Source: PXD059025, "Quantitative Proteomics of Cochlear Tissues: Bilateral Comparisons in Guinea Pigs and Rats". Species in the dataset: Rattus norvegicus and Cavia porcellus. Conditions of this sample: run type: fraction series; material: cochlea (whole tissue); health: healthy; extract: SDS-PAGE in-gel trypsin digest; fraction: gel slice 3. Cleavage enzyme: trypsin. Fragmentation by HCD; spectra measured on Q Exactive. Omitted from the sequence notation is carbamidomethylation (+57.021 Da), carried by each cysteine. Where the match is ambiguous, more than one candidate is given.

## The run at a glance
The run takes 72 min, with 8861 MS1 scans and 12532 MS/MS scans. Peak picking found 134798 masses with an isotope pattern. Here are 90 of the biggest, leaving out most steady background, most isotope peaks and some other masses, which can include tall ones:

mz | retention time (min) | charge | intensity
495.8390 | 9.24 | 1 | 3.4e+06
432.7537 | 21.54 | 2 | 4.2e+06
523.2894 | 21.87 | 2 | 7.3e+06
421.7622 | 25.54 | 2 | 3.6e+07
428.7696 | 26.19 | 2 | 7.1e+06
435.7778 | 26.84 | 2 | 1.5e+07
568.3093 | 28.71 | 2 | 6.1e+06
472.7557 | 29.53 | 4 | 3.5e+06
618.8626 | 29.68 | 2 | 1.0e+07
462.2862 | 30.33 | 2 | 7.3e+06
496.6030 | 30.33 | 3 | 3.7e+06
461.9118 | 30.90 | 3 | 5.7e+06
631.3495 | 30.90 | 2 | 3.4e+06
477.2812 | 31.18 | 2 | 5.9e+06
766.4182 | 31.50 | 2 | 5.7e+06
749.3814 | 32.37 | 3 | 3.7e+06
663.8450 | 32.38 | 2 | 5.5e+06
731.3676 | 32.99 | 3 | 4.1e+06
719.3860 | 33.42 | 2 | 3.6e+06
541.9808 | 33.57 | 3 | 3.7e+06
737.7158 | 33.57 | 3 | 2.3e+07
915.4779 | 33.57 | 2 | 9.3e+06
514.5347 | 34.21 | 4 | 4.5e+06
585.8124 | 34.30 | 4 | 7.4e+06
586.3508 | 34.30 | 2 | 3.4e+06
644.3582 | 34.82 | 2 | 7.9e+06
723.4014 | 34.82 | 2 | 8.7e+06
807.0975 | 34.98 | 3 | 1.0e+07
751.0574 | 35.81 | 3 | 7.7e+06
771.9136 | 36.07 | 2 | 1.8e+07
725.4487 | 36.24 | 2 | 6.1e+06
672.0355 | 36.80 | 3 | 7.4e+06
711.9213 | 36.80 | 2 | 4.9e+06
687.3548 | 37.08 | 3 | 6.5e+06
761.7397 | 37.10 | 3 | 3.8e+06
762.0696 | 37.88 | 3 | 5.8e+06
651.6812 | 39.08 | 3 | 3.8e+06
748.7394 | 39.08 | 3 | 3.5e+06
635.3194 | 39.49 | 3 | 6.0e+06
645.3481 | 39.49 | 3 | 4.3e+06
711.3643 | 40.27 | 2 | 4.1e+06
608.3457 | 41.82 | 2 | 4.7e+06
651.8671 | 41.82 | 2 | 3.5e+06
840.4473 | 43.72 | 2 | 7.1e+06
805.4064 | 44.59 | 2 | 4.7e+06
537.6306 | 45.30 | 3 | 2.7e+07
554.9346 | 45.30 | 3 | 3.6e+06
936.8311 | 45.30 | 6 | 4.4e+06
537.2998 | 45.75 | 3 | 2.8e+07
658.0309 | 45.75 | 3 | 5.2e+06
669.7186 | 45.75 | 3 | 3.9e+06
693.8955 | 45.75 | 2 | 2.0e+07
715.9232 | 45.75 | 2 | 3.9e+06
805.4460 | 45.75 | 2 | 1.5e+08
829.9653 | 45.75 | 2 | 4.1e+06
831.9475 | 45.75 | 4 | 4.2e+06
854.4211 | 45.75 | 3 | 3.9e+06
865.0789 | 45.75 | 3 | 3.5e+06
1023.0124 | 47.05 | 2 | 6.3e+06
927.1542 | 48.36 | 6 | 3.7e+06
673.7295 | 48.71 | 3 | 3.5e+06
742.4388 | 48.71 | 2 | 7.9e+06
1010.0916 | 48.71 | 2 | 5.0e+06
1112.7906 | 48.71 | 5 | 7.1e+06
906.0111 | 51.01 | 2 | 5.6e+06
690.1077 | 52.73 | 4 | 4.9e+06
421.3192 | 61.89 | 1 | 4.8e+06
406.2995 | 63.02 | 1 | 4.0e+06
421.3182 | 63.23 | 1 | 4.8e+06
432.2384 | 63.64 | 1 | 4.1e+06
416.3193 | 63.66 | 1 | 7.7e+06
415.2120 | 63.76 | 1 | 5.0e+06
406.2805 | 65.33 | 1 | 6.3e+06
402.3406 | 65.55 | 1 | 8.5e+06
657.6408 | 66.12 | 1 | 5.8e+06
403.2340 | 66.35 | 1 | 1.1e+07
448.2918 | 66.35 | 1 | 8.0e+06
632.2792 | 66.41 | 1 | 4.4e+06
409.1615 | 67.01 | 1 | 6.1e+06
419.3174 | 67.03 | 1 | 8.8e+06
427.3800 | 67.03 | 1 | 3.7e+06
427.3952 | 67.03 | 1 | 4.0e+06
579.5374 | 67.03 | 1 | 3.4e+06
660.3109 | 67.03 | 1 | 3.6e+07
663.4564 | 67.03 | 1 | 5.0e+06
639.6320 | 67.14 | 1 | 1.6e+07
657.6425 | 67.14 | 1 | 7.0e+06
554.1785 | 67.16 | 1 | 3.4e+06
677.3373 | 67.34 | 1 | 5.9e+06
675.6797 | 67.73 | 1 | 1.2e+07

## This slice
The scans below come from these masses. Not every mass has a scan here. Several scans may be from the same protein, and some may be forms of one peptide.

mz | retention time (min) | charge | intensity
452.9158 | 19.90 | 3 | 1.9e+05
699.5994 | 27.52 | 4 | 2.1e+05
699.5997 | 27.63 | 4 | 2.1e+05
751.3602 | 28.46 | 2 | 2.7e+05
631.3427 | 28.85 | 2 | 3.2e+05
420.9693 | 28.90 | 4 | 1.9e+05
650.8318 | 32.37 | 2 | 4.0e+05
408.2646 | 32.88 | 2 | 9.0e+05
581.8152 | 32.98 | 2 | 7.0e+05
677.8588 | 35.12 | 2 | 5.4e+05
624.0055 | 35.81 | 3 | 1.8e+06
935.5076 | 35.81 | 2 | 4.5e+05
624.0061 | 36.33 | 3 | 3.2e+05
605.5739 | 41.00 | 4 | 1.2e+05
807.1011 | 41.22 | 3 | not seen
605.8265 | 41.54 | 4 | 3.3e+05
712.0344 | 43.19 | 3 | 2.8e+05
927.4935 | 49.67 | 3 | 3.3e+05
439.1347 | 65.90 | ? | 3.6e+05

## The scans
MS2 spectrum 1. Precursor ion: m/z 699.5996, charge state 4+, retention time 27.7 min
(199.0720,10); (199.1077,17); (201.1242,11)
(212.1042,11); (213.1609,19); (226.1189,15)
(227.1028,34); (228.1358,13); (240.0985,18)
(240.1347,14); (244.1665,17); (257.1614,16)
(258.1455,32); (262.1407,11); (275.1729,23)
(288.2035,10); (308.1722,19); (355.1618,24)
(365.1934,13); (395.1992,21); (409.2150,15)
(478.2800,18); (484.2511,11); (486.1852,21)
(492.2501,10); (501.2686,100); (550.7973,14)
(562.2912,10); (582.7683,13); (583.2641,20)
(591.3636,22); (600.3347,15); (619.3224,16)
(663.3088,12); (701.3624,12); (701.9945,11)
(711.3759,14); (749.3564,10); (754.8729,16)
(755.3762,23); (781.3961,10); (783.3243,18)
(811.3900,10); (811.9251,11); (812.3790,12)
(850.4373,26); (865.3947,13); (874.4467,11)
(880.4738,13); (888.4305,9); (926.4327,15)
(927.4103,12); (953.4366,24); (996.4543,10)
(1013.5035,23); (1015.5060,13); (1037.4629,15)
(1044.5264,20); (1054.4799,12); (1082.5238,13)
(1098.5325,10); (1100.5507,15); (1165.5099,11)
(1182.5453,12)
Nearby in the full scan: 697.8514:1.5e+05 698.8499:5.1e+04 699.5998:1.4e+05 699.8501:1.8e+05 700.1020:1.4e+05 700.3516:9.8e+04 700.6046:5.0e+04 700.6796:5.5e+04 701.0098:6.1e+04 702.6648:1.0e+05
Best hit: LGHGLLSGDYSKPAPESGDGEQVPEQK - 90%
From: Ubiquitin carboxyl-terminal hydrolase (USP5, H0VL76)
Peak identities:
275.1729	y(2)
501.2686	y(4)
600.3347	y(5)
308.1722	b(3)
365.1934	b(4)
478.2800	b(5)
591.3636	b(6)
850.4373	b(9)
1013.5035	b(10)
1100.5507	b(11)
811.9251	b(16)^2
1098.5325	b(22)^2
257.1614	y(2)-H2O
258.1455	y(2)-NH3
711.3759	y(6)-NH3
1082.5238	b(11)-H2O
355.1618	int. PEQ
486.1852	int. PESGD

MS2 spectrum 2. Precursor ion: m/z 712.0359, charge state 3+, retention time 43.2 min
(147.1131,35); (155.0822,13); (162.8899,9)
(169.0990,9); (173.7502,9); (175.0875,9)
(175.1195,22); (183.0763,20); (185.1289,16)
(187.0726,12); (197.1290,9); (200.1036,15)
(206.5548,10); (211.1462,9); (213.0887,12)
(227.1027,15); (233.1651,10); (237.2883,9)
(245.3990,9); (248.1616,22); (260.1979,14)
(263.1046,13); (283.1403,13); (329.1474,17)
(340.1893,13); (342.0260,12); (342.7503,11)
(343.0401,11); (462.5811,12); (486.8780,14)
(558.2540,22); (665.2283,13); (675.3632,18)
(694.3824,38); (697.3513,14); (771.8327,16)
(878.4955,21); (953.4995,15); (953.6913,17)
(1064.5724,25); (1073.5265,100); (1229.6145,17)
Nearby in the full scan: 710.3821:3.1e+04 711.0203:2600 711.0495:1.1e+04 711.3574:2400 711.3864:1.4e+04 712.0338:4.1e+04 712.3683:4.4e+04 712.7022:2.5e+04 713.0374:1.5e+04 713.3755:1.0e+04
Best hit: AQTQEAQEALGEALTDFALK - 90%
From: Plasma protease C1 inhibitor (SERPING1, A0A286XGF8)
Peak identities:
147.1131	y(1)
260.1979	y(2)
694.3824	y(6)
878.4955	y(8)
1064.5724	y(10)
200.1036	b(2)
558.2540	b(5)
183.0763	b(2)-NH3
283.1403	b(3)-H2O
329.1474	int. QEA

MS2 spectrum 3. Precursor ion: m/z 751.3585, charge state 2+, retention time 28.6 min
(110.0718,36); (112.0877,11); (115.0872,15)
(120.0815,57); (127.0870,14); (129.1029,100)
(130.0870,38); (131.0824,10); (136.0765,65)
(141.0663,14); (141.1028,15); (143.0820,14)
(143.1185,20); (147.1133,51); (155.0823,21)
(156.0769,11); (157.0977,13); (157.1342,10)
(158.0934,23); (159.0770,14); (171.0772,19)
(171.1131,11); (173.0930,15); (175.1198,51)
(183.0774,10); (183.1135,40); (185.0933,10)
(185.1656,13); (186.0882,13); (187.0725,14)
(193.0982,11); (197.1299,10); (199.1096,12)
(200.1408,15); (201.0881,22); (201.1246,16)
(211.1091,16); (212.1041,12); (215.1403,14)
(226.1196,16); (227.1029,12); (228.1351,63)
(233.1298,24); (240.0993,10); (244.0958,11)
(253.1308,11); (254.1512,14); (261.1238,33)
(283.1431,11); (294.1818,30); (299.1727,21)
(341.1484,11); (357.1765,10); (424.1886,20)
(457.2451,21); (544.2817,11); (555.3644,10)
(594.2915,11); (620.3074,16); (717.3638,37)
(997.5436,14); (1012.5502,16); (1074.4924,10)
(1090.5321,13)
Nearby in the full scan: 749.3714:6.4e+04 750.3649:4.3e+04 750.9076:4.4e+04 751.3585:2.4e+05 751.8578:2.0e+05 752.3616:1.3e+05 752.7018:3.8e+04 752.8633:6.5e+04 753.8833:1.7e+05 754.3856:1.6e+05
Best hit: LNAENNEPYYFK - 99%
From: Kininogen 1 (KNG1, H0VM59)
Peak identities:
147.1133	y(1)
294.1818	y(2)
457.2451	y(3)
620.3074	y(4)
717.3638	y(5)
1074.4924	y(8)
228.1351	b(2)
299.1727	b(3)
129.1029	y(1)-H2O
130.0870	y(1)-NH3
211.1091	b(2)-NH3
200.1408	a(2)
341.1484	int. NEP
424.1886	int. PYY
120.0815	F immonium
136.0765	Y immonium

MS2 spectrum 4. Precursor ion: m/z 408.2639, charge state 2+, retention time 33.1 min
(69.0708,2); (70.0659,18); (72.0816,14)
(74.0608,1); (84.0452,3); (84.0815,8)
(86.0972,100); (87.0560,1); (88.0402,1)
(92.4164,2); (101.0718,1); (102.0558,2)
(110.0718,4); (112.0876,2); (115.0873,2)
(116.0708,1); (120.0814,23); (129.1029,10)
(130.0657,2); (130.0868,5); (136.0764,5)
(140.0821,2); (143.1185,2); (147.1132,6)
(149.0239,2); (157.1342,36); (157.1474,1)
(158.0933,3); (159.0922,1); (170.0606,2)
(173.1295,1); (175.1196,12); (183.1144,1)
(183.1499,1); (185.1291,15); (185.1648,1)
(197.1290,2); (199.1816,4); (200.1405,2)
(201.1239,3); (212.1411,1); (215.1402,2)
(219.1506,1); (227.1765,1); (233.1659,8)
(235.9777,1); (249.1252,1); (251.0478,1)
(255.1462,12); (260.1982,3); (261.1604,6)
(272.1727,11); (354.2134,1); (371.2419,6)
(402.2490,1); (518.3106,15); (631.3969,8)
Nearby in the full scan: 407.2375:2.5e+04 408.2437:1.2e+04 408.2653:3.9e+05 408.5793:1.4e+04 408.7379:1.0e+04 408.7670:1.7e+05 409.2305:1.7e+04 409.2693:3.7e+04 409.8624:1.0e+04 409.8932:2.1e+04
Best hit: ALLFVPR - 80% / other - 20%
From: Heat shock protein HSP 90-alpha (Hsp90aa1, P82995, Rattus norvegicus), if the peptide is right
Peak identities:
175.1196	y(1)
272.1727	y(2)
371.2419	y(3)
518.3106	y(4)
631.3969	y(5)
185.1291	b(2)
158.0933	y(1)-NH3
255.1462	y(2)-NH3
354.2134	y(3)-NH3
157.1342	a(2)
197.1290	int. VP
199.1816	int. LL-CO
227.1765	int. LL
233.1659	int. LF-CO
261.1604	int. LF
70.0659	P immonium
72.0816	V immonium
86.0972	L/I immonium
112.0876	R-NH3 immonium
120.0814	F immonium

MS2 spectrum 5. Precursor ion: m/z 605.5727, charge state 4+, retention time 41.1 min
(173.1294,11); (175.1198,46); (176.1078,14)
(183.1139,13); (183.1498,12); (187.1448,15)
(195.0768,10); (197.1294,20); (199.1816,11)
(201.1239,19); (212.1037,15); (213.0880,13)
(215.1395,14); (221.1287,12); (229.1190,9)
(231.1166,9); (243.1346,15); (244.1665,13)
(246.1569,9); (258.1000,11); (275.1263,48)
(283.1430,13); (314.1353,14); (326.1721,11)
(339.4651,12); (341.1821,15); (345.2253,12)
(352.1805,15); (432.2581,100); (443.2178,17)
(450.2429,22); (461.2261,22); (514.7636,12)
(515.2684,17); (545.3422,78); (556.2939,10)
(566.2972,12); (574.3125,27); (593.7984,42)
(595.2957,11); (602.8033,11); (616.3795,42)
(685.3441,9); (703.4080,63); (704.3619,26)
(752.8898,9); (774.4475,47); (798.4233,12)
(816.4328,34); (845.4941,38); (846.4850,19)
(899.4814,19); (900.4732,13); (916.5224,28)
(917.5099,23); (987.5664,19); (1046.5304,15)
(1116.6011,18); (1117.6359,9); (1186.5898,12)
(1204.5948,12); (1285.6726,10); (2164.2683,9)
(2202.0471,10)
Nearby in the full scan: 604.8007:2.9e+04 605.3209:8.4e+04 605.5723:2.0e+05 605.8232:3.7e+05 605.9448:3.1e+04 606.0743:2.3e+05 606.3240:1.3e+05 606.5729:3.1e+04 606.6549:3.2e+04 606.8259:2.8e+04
Best hit: HHSVLELTETGVEAAAASAISVAR - 99%
From: Plasma protease C1 inhibitor (SERPING1, A0A286XGF8)
Peak identities:
175.1198	y(1)
246.1569	y(2)
345.2253	y(3)
432.2581	y(4)
545.3422	y(5)
616.3795	y(6)
703.4080	y(7)
774.4475	y(8)
845.4941	y(9)
916.5224	y(10)
987.5664	y(11)
1116.6011	y(12)
275.1263	b(2)
461.2261	b(4)
231.1166	b(4)^2
574.3125	b(5)
352.1805	b(6)^2
816.4328	b(7)
1046.5304	b(9)
1204.5948	b(11)
602.8033	b(11)^2
443.2178	b(4)-H2O
556.2939	b(5)-H2O
685.3441	b(6)-H2O
798.4233	b(7)-H2O
899.4814	b(8)-H2O
450.2429	b(8)-H2O^2
514.7636	b(9)-H2O^2
1186.5898	b(11)-H2O
593.7984	b(11)-H2O^2
173.1294	int. IS-CO
183.1139	int. IS-H2O
187.1448	int. LT-CO
197.1294	int. LT-H2O
201.1239	int. IS
215.1395	int. LT
229.1190	int. VE
243.1346	int. LE

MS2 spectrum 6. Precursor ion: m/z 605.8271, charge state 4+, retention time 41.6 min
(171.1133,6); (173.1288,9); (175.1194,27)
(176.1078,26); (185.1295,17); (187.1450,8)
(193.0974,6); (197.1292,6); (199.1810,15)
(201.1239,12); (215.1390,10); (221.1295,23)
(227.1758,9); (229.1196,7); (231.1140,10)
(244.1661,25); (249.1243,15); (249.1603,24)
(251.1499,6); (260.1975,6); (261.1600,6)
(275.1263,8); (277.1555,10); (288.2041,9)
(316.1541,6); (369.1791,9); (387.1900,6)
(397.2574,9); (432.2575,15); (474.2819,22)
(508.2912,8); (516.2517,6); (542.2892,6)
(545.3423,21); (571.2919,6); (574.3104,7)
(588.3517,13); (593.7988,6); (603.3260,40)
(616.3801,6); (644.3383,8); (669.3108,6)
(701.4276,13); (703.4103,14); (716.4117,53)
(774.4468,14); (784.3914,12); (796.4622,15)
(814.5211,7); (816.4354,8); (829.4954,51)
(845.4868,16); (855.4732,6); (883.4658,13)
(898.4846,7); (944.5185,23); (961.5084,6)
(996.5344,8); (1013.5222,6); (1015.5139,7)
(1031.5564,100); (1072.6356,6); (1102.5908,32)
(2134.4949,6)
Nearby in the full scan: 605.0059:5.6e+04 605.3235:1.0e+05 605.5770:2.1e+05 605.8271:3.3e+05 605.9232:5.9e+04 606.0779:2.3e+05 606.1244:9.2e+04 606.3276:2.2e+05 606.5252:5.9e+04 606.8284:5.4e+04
Best hit: HHSVLELTETGVEAAAASAISVAR picked at isotope +1 - 90%
From: Plasma protease C1 inhibitor (SERPING1, A0A286XGF8)
Peak identities:
175.1194	y(1)
432.2575	y(4)
545.3423	y(5)
616.3801	y(6)
703.4103	y(7)
774.4468	y(8)
845.4868	y(9)
275.1263	b(2)
231.1140	b(4)^2
574.3104	b(5)
816.4354	b(7)
593.7988	b(11)-H2O^2

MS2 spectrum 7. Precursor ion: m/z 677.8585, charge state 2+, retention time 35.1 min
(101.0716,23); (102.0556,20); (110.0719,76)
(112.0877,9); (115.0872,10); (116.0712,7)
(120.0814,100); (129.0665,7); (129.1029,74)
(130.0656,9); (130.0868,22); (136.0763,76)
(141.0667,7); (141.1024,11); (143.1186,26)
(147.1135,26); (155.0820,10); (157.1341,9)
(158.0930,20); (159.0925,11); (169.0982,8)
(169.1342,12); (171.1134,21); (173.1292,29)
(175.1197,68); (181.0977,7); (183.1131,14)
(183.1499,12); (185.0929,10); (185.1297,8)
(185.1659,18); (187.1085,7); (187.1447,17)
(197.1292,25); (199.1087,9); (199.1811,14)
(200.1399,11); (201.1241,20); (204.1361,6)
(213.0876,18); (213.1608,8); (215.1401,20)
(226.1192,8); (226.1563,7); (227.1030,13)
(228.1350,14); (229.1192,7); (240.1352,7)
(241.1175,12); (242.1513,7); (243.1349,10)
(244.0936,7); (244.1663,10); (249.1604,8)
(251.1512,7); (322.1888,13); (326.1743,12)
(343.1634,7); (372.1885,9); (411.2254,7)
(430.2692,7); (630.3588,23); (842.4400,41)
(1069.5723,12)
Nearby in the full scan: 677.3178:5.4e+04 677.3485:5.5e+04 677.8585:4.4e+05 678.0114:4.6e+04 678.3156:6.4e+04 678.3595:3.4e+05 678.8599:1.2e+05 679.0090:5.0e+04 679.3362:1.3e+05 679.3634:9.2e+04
Best hit: DGLGGLPDIVQDR - 90%
From: Ubiquitin carboxyl-terminal hydrolase (USP5, H0VL76)
Peak identities:
175.1197	y(1)
630.3588	y(5)
842.4400	y(7)
1069.5723	y(10)
343.1634	b(4)
158.0930	y(1)-NH3
101.0716	Q immonium
112.0877	R-NH3 immonium

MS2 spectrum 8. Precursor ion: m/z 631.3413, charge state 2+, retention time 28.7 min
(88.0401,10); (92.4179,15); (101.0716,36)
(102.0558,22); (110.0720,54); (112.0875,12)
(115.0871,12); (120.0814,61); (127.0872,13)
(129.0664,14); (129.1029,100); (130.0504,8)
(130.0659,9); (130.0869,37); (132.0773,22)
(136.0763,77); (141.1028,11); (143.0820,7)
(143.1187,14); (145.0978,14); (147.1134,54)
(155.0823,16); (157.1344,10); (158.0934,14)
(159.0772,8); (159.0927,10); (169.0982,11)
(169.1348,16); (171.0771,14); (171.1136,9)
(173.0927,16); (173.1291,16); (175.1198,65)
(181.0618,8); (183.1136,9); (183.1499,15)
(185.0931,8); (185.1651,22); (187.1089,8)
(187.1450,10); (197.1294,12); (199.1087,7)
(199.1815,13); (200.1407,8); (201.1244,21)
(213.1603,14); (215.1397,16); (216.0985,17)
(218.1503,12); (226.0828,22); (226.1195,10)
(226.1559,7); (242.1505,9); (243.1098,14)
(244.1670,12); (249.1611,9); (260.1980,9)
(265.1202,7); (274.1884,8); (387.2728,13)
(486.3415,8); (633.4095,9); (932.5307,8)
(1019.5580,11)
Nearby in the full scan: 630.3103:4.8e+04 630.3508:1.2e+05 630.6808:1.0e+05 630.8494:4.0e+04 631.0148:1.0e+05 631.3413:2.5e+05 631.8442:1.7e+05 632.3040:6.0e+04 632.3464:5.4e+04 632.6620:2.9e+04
Best hit: NQSGNQFVLVR - 99%
From: Kininogen 1 (KNG1, H0VM59)
Peak identities:
175.1198	y(1)
274.1884	y(2)
387.2728	y(3)
486.3415	y(4)
633.4095	y(5)
932.5307	y(8)
1019.5580	y(9)
243.1098	b(2)
158.0934	y(1)-NH3
226.0828	b(2)-NH3
101.0716	Q immonium
112.0875	R-NH3 immonium
120.0814	F immonium

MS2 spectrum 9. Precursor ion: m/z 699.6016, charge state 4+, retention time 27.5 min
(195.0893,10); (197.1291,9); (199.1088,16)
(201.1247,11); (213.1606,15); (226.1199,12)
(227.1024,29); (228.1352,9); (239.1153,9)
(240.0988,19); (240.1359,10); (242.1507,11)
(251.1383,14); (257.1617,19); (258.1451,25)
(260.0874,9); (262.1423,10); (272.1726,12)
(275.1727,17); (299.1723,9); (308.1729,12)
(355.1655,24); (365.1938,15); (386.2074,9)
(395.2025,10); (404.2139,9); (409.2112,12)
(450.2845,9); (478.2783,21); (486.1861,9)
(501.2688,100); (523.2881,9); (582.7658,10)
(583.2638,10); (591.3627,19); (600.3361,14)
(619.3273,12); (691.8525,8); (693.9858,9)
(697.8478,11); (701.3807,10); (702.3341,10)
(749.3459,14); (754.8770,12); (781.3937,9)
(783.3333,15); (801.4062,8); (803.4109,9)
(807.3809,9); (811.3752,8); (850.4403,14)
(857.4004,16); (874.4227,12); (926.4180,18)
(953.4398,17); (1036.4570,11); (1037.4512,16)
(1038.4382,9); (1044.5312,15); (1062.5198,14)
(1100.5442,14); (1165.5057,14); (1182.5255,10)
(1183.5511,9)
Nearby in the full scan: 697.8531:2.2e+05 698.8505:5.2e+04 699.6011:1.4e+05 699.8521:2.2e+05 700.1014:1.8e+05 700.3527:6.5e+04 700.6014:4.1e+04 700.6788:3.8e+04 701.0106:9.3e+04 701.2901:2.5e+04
The same precursor as scan 1 and at about the same time. The peaks in common include scan 1's b(4), b(5), b(6), b(9), b(11), y(2), y(4) and y(5).
Best hit: LGHGLLSGDYSKPAPESGDGEQVPEQK - 90%
From: Ubiquitin carboxyl-terminal hydrolase (USP5, H0VL76)
Peak identities:
275.1727	y(2)
404.2139	y(3)
501.2688	y(4)
251.1383	y(4)^2
600.3361	y(5)
308.1729	b(3)
365.1938	b(4)
478.2783	b(5)
591.3627	b(6)
850.4403	b(9)
1100.5442	b(11)
257.1617	y(2)-H2O
258.1451	y(2)-NH3
386.2074	y(3)-H2O
803.4109	b(16)-NH3^2
450.2845	a(5)
260.0874	int. SGD
486.1861	int. PESGD

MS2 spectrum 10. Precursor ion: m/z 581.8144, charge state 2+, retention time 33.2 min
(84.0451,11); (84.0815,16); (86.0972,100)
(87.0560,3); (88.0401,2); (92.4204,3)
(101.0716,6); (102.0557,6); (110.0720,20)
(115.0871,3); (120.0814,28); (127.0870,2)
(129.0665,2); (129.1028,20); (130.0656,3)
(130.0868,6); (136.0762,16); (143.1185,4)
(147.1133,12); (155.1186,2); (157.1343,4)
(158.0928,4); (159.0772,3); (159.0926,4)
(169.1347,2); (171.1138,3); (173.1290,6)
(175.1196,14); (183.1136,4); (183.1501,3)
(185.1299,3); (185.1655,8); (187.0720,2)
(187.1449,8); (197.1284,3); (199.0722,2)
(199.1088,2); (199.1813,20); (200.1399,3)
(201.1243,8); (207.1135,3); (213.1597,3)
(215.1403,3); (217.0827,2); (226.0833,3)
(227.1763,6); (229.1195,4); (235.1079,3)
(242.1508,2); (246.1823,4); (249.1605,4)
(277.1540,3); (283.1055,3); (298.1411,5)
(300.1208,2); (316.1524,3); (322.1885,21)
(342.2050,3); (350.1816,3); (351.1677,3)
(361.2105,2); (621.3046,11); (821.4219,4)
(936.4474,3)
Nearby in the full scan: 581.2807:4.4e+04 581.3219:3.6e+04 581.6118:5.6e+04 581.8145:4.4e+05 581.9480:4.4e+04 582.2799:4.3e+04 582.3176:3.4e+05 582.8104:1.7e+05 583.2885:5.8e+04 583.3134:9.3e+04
Best hit: LLDSLPSDFR - 98%
From: Plasma protease C1 inhibitor (SERPING1, A0A286XGF8)
Peak identities:
175.1196	y(1)
322.1885	y(2)
621.3046	y(5)
821.4219	y(7)
936.4474	y(8)
227.1763	b(2)
342.2050	b(3)
158.0928	y(1)-NH3
199.1813	a(2)
173.1290	int. SL-CO
183.1136	int. SL-H2O
201.1243	int. SL
229.1195	int. LD
298.1411	int. LDS-H2O
300.1208	int. PSD
316.1524	int. LDS
86.0972	L/I immonium
88.0401	D immonium
120.0814	F immonium

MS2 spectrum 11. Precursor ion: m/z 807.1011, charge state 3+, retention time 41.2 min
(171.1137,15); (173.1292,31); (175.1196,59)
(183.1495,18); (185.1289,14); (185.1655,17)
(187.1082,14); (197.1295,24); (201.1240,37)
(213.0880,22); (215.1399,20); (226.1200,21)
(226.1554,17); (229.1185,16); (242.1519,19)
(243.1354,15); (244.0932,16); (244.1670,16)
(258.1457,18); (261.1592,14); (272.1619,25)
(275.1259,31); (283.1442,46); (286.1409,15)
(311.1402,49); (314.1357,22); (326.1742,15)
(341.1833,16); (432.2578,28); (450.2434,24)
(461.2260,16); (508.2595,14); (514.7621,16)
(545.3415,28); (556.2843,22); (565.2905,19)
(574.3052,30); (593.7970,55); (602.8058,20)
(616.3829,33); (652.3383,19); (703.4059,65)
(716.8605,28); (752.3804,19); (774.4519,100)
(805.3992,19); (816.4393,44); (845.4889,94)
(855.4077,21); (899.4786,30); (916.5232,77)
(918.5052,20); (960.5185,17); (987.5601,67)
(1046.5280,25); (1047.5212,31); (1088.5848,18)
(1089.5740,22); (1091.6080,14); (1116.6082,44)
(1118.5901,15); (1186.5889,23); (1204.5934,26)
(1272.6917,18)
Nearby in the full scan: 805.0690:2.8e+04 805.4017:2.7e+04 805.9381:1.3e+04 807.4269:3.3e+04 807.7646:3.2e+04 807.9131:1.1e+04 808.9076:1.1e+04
The same neutral mass as scan 5, at another charge and at about the same time. Shared peaks include that scan's y(5), y(6), y(7), y(8), y(9), y(10), y(11) and y(12).
Best hit: HHSVLELTETGVEAAAASAISVAR - 99%
From: Plasma protease C1 inhibitor (SERPING1, A0A286XGF8)
Peak identities:
175.1196	y(1)
432.2578	y(4)
545.3415	y(5)
616.3829	y(6)
703.4059	y(7)
774.4519	y(8)
845.4889	y(9)
916.5232	y(10)
987.5601	y(11)
1116.6082	y(12)
1272.6917	y(14)
275.1259	b(2)
461.2260	b(4)
574.3052	b(5)
816.4393	b(7)
1046.5280	b(9)
1204.5934	b(11)
602.8058	b(11)^2
652.3383	b(12)^2
716.8605	b(13)^2
752.3804	b(14)^2
899.4786	b(8)-H2O
450.2434	b(8)-H2O^2
514.7621	b(9)-H2O^2
565.2905	b(10)-H2O^2
1186.5889	b(11)-H2O
593.7970	b(11)-H2O^2
171.1137	int. VA
173.1292	int. IS-CO
185.1289	int. AI
187.1082	int. SV
197.1295	int. LT-H2O
201.1240	int. IS
215.1399	int. LT
229.1185	int. VE
243.1354	int. LE
258.1457	int. TGV
272.1619	int. SAI
286.1409	int. GVE

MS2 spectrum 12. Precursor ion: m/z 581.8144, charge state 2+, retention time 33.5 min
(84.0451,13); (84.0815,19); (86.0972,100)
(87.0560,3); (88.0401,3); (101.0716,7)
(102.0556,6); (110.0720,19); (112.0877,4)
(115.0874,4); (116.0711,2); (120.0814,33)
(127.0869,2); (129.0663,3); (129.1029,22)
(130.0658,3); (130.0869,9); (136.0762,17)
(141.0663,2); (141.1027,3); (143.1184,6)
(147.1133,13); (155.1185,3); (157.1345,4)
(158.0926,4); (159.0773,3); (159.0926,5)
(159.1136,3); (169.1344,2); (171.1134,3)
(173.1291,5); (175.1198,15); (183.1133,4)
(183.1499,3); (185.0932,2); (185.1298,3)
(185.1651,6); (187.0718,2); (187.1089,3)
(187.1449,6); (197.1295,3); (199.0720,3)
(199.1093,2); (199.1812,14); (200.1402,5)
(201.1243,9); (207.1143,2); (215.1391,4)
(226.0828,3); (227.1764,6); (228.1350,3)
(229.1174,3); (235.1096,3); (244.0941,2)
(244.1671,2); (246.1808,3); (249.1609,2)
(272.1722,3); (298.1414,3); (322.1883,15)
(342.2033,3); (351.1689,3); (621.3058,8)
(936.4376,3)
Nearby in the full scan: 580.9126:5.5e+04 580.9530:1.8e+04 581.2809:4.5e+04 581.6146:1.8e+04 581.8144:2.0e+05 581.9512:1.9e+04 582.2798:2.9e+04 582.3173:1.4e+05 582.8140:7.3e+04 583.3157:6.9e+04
The same precursor as scan 10 and at about the same time. The peaks in common include that scan's b(2), b(3), y(1), y(2), y(5) and y(8).
Best hit: LLDSLPSDFR - 98%
From: Plasma protease C1 inhibitor (SERPING1, A0A286XGF8)
Peak identities:
175.1198	y(1)
322.1883	y(2)
621.3058	y(5)
936.4376	y(8)
227.1764	b(2)
342.2033	b(3)
158.0926	y(1)-NH3
199.1812	a(2)
173.1291	int. SL-CO
183.1133	int. SL-H2O
185.0932	int. PS
201.1243	int. SL
229.1174	int. LD
86.0972	L/I immonium
88.0401	D immonium
112.0877	R-NH3 immonium
120.0814	F immonium

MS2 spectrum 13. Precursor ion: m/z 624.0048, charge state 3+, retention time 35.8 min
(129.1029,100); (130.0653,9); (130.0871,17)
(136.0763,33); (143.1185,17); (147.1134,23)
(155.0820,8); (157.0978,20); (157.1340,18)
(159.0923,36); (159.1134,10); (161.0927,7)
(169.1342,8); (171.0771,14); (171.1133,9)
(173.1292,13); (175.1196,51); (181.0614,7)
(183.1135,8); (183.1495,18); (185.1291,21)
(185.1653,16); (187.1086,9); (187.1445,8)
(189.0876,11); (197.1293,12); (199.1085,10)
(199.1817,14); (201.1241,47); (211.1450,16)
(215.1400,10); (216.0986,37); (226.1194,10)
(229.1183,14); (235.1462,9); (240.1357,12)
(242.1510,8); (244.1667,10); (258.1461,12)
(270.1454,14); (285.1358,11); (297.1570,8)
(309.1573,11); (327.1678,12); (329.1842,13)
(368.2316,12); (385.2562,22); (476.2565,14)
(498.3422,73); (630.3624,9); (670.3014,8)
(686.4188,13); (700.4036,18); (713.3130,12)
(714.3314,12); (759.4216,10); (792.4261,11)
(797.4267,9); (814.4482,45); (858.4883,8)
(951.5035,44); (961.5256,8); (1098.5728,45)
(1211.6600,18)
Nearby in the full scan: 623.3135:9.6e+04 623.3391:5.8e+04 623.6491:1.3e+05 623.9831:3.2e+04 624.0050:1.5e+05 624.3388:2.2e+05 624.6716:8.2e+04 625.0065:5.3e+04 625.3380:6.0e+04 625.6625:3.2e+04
Best hit: GVTSVSQIFHNSDLPIR - 99%
From: Plasma protease C1 inhibitor (SERPING1, A0A286XGF8)
Peak identities:
175.1196	y(1)
385.2562	y(3)
498.3422	y(4)
700.4036	y(6)
814.4482	y(7)
951.5035	y(8)
476.2565	y(8)^2
1098.5728	y(9)
1211.6600	y(10)
157.0978	b(2)
258.1461	b(3)
368.2316	y(3)-NH3
797.4267	y(7)-NH3
240.1357	b(3)-H2O
327.1678	b(4)-H2O
129.1029	a(2)
159.1134	int. SV-CO
161.0927	int. TS-CO
171.0771	int. TS-H2O
173.1292	int. VT-CO
183.1135	int. VT-H2O
183.1495	int. LP-CO
187.1086	int. SV
189.0876	int. TS
201.1241	int. VT
211.1450	int. LP
216.0986	int. SQ
229.1183	int. DL
242.1510	int. QI
285.1358	int. FH
329.1842	int. SQI

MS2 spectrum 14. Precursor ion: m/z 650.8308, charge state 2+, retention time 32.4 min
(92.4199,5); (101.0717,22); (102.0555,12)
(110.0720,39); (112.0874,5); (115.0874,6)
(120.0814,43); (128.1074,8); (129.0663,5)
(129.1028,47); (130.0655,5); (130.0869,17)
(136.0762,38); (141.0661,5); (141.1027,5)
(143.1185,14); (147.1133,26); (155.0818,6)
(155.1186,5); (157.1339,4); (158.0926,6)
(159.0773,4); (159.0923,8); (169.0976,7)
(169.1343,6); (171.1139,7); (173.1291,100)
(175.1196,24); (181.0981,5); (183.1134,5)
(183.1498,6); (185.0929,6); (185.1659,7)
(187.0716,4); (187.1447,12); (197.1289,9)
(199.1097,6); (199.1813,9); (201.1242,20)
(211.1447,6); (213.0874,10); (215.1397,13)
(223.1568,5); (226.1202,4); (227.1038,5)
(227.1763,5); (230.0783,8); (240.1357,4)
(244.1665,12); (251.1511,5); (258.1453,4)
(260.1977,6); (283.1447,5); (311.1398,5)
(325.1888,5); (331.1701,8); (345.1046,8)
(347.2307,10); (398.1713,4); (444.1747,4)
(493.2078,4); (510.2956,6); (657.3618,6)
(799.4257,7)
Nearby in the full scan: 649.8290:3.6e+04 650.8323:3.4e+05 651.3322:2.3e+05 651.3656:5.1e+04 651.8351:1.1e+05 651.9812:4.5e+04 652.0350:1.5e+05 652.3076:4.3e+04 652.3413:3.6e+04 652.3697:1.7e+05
Best hit: TVNDDVFYSLK - 99%
From: Kininogen 1 (KNG1, H0VM59)
Peak identities:
147.1133	y(1)
260.1977	y(2)
347.2307	y(3)
510.2956	y(4)
657.3618	y(5)
201.1242	b(2)
129.1028	y(1)-H2O
130.0869	y(1)-NH3
183.1134	b(2)-H2O
173.1291	a(2)
345.1046	int. NDD
398.1713	int. FYS
444.1747	int. VNDD
120.0814	F immonium
136.0762	Y immonium

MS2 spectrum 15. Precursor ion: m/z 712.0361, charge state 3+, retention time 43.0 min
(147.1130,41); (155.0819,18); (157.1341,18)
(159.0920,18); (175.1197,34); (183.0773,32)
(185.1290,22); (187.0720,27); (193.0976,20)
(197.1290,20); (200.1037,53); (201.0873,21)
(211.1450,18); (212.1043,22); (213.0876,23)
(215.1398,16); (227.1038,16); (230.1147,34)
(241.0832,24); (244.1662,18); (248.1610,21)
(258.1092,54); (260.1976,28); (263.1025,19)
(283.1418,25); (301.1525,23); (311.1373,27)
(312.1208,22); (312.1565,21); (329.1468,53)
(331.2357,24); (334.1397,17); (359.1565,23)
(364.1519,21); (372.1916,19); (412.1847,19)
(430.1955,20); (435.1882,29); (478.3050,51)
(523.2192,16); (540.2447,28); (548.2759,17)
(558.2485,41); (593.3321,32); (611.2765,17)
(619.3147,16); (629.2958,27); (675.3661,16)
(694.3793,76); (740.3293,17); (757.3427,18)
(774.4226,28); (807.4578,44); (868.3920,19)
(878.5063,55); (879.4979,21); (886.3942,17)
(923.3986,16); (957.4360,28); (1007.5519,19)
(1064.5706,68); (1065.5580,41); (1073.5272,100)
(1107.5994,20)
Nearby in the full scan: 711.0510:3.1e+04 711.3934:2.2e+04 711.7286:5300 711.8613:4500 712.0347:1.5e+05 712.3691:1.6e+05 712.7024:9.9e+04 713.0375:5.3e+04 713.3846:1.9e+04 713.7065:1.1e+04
The same precursor as scan 2 and at about the same time. The peaks in common include that scan's b(2), b(5), y(1), y(2), y(6), y(8) and y(10).
Best hit: AQTQEAQEALGEALTDFALK - 99%
From: Plasma protease C1 inhibitor (SERPING1, A0A286XGF8)
Peak identities:
147.1130	y(1)
260.1976	y(2)
331.2357	y(3)
478.3050	y(4)
593.3321	y(5)
694.3793	y(6)
807.4578	y(7)
878.5063	y(8)
1007.5519	y(9)
1064.5706	y(10)
200.1037	b(2)
301.1525	b(3)
558.2485	b(5)
629.2958	b(6)
757.3427	b(7)
886.3942	b(8)
957.4360	b(9)
183.0773	b(2)-NH3
283.1418	b(3)-H2O
412.1847	b(4)-NH3
540.2447	b(5)-H2O
611.2765	b(6)-H2O
740.3293	b(7)-NH3
868.3920	b(8)-H2O
157.1341	int. AL-CO
185.1290	int. AL
187.0720	int. GE
197.1290	int. LT-H2O
201.0873	int. EA
212.1043	int. QT-H2O
215.1398	int. LT
230.1147	int. QT
258.1092	int. QE
263.1025	int. DF
311.1373	int. QEA-H2O
329.1468	int. QEA
334.1397	int. DFA
359.1565	int. TQE
364.1519	int. TDF
430.1955	int. TQEA
435.1882	int. TDFA

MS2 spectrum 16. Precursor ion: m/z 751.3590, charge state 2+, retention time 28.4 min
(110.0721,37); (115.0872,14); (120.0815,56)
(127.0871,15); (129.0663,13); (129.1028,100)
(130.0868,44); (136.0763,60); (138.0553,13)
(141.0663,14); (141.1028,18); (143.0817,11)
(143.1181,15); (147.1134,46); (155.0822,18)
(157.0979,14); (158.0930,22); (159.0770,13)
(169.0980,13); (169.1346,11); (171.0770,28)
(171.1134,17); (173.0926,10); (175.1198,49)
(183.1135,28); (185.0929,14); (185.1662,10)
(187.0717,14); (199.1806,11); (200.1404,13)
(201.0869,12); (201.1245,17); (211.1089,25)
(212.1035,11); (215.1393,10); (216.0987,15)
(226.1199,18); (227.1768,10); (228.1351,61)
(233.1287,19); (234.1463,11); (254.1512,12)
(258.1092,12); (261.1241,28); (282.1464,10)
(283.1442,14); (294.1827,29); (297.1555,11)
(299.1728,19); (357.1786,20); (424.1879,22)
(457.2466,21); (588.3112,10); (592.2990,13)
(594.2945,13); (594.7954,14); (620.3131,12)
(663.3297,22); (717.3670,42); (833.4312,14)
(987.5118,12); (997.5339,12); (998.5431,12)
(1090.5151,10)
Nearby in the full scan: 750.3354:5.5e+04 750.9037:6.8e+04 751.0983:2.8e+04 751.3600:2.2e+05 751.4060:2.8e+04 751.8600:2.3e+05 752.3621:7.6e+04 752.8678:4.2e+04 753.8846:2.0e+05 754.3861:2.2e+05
The same precursor as scan 3 and at about the same time. The peaks in common include that scan's b(2), b(3), y(1), y(2), y(3), y(4) and y(5).
Best hit: LNAENNEPYYFK - 99%
From: Kininogen 1 (KNG1, H0VM59)
Peak identities:
147.1134	y(1)
294.1827	y(2)
457.2466	y(3)
620.3131	y(4)
717.3670	y(5)
228.1351	b(2)
299.1728	b(3)
129.1028	y(1)-H2O
130.0868	y(1)-NH3
211.1089	b(2)-NH3
282.1464	b(3)-NH3
200.1404	a(2)
424.1879	int. PYY
120.0815	F immonium
136.0763	Y immonium

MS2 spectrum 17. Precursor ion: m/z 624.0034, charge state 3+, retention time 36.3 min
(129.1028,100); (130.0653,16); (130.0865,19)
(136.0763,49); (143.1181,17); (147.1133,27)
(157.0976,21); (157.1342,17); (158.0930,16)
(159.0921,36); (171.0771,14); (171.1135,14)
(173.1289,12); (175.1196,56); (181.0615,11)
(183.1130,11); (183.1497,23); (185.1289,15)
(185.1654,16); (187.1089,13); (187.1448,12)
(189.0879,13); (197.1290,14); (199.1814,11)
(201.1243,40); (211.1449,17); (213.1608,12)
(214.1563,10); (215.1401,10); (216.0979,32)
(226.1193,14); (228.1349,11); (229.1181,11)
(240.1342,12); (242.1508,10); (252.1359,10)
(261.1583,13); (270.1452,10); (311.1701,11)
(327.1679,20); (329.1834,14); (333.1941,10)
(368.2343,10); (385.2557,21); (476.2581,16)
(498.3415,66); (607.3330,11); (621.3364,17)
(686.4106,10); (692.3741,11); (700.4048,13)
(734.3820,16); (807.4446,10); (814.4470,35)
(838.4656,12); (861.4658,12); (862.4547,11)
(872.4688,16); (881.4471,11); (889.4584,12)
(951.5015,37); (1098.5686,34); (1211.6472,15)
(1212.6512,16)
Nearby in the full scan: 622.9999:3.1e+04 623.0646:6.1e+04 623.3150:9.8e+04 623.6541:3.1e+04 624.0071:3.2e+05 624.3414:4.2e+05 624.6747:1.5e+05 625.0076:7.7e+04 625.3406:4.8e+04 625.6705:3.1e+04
The same precursor as scan 13. Shared peaks include that scan's y(3), y(4), y(6), y(7), y(8), y(8)^2, y(9) and y(10).
Best hit: GVTSVSQIFHNSDLPIR - 99%
From: Plasma protease C1 inhibitor (SERPING1, A0A286XGF8)
Peak identities:
175.1196	y(1)
385.2557	y(3)
498.3415	y(4)
700.4048	y(6)
814.4470	y(7)
951.5015	y(8)
476.2581	y(8)^2
1098.5686	y(9)
1211.6472	y(10)
157.0976	b(2)
158.0930	y(1)-NH3
368.2343	y(3)-NH3
240.1342	b(3)-H2O
327.1679	b(4)-H2O
129.1028	a(2)
311.1701	int. SQI-H2O
329.1834	int. SQI
1212.6512	y(10)+i

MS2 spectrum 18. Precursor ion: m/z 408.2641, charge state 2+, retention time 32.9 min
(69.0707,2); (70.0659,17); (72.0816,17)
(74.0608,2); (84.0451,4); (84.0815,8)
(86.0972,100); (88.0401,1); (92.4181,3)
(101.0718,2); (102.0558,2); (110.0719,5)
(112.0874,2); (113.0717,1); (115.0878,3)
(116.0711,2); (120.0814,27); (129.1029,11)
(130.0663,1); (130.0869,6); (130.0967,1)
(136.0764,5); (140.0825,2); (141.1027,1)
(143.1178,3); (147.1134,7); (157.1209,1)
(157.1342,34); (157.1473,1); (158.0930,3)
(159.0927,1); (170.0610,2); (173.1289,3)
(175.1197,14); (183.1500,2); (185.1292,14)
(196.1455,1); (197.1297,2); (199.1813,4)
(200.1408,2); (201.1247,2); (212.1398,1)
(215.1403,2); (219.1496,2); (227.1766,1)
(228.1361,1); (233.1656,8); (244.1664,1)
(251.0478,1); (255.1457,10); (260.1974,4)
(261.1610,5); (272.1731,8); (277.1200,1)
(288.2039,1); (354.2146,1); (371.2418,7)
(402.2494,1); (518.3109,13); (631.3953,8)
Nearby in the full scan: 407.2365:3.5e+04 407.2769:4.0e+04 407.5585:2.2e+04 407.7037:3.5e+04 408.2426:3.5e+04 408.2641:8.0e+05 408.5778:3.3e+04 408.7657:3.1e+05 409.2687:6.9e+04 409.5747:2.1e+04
Best hit: ALLFVPR - 80% / other - 20%
From: Heat shock protein HSP 90-alpha (Hsp90aa1, P82995, Rattus norvegicus), if the peptide is right
Peak identities:
175.1197	y(1)
272.1731	y(2)
371.2418	y(3)
518.3109	y(4)
631.3953	y(5)
185.1292	b(2)
158.0930	y(1)-NH3
255.1457	y(2)-NH3
354.2146	y(3)-NH3
157.1342	a(2)
197.1297	int. VP
199.1813	int. LL-CO
227.1766	int. LL
233.1656	int. LF-CO
261.1610	int. LF
70.0659	P immonium
72.0816	V immonium
86.0972	L/I immonium
112.0874	R-NH3 immonium
120.0814	F immonium

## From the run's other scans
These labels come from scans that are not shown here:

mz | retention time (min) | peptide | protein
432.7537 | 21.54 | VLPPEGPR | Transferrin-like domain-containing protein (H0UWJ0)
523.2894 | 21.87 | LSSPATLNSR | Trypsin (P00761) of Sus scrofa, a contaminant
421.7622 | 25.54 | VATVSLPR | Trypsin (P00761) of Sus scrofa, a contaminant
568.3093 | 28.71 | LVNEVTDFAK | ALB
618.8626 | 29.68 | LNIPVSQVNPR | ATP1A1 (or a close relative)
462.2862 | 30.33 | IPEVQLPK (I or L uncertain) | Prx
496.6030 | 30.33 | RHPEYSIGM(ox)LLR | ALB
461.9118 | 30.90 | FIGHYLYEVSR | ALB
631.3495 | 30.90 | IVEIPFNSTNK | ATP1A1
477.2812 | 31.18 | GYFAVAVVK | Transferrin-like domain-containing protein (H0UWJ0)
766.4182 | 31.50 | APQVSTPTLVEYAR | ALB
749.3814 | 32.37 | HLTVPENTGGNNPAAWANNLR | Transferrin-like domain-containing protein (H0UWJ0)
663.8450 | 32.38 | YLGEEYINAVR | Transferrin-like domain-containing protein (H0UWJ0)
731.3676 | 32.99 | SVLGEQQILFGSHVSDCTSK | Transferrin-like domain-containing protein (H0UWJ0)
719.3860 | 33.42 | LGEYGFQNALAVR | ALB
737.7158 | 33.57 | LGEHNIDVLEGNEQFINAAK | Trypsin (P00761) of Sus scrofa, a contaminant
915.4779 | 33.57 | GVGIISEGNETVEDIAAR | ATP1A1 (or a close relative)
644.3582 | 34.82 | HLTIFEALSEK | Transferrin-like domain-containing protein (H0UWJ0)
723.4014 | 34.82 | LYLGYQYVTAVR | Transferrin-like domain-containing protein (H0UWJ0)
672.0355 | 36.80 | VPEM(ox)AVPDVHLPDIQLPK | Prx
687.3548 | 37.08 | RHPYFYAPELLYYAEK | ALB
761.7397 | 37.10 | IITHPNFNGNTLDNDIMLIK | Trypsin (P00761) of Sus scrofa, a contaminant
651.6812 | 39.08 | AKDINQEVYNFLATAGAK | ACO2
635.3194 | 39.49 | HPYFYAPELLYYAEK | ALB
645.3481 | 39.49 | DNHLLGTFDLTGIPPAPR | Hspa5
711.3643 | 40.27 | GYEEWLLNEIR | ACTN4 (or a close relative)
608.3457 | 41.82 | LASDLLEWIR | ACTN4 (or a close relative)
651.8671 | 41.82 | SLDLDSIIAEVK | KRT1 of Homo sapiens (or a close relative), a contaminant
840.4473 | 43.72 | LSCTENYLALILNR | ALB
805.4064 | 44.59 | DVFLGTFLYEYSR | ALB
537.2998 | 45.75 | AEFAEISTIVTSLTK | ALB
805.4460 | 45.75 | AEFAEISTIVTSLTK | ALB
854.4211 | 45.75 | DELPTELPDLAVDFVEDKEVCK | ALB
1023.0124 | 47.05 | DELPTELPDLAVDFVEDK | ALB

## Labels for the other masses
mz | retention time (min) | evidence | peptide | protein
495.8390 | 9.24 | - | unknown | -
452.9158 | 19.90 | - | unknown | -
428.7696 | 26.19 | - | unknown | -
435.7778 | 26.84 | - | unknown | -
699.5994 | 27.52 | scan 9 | LGHGLLSGDYSKPAPESGDGEQVPEQK | USP5
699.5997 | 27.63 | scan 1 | LGHGLLSGDYSKPAPESGDGEQVPEQK | USP5
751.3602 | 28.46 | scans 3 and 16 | LNAENNEPYYFK | KNG1
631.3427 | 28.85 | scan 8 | NQSGNQFVLVR | KNG1
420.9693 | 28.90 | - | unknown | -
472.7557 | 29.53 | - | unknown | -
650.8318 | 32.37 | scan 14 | TVNDDVFYSLK | KNG1
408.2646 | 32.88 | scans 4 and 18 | ALLFVPR (uncertain) | Hsp90aa1, if the peptide is right
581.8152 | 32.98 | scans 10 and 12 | LLDSLPSDFR | SERPING1
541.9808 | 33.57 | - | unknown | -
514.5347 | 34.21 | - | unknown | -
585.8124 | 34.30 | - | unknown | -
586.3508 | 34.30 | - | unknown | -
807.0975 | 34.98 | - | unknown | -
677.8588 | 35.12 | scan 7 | DGLGGLPDIVQDR | USP5
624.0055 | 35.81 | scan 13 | GVTSVSQIFHNSDLPIR | SERPING1
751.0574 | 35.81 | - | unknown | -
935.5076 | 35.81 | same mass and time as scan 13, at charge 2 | GVTSVSQIFHNSDLPIR | SERPING1
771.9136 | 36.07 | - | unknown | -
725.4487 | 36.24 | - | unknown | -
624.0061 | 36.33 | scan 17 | GVTSVSQIFHNSDLPIR | SERPING1
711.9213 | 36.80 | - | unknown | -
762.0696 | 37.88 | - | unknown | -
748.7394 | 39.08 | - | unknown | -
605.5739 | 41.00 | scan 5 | HHSVLELTETGVEAAAASAISVAR | SERPING1
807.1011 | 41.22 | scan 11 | HHSVLELTETGVEAAAASAISVAR | SERPING1
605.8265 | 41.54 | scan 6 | HHSVLELTETGVEAAAASAISVAR picked at isotope +1 | SERPING1
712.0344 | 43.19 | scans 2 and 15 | AQTQEAQEALGEALTDFALK | SERPING1
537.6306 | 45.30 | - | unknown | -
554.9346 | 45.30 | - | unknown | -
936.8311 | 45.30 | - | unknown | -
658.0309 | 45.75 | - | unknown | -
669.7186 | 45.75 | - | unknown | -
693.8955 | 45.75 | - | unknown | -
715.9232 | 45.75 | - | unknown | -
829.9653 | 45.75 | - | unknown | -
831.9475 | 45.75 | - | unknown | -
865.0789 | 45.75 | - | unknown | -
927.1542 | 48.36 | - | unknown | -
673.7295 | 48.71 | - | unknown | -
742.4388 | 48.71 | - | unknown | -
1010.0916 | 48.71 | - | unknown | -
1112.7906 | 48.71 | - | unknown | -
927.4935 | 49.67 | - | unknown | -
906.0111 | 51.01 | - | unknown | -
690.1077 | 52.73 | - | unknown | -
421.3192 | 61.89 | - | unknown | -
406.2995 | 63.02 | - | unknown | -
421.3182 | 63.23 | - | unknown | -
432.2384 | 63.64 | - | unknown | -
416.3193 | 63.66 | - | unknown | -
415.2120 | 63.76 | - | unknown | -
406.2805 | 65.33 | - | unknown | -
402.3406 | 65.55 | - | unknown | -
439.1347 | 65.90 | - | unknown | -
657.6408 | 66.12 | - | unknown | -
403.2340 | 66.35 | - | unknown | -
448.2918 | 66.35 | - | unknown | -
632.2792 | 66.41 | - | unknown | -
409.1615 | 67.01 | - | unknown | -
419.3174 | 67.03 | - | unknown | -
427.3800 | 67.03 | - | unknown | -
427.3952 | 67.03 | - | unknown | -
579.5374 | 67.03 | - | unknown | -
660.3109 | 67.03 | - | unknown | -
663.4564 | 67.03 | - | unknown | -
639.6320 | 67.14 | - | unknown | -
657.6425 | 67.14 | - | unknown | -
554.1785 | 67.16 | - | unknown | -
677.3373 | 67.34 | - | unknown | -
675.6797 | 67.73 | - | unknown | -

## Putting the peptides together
- Scans 1, 7 and 9: 2 peptides of Ubiquitin carboxyl-terminal hydrolase (USP5, H0VL76). These scans cover residues 135-147 and 381-407 of its 859 residues.
- Scans 2, 5, 6, 10, 11, 12, 13, 15 and 17: 4 peptides of Plasma protease C1 inhibitor (SERPING1, A0A286XGF8). These scans cover residues 212-231, 296-312, 356-365 and 521-544 of its 578 residues.
- Scans 3, 8, 14 and 16: 3 peptides of Kininogen 1 (KNG1, H0VM59). These scans cover residues 48-58, 65-75 and 289-300 of its 625 residues.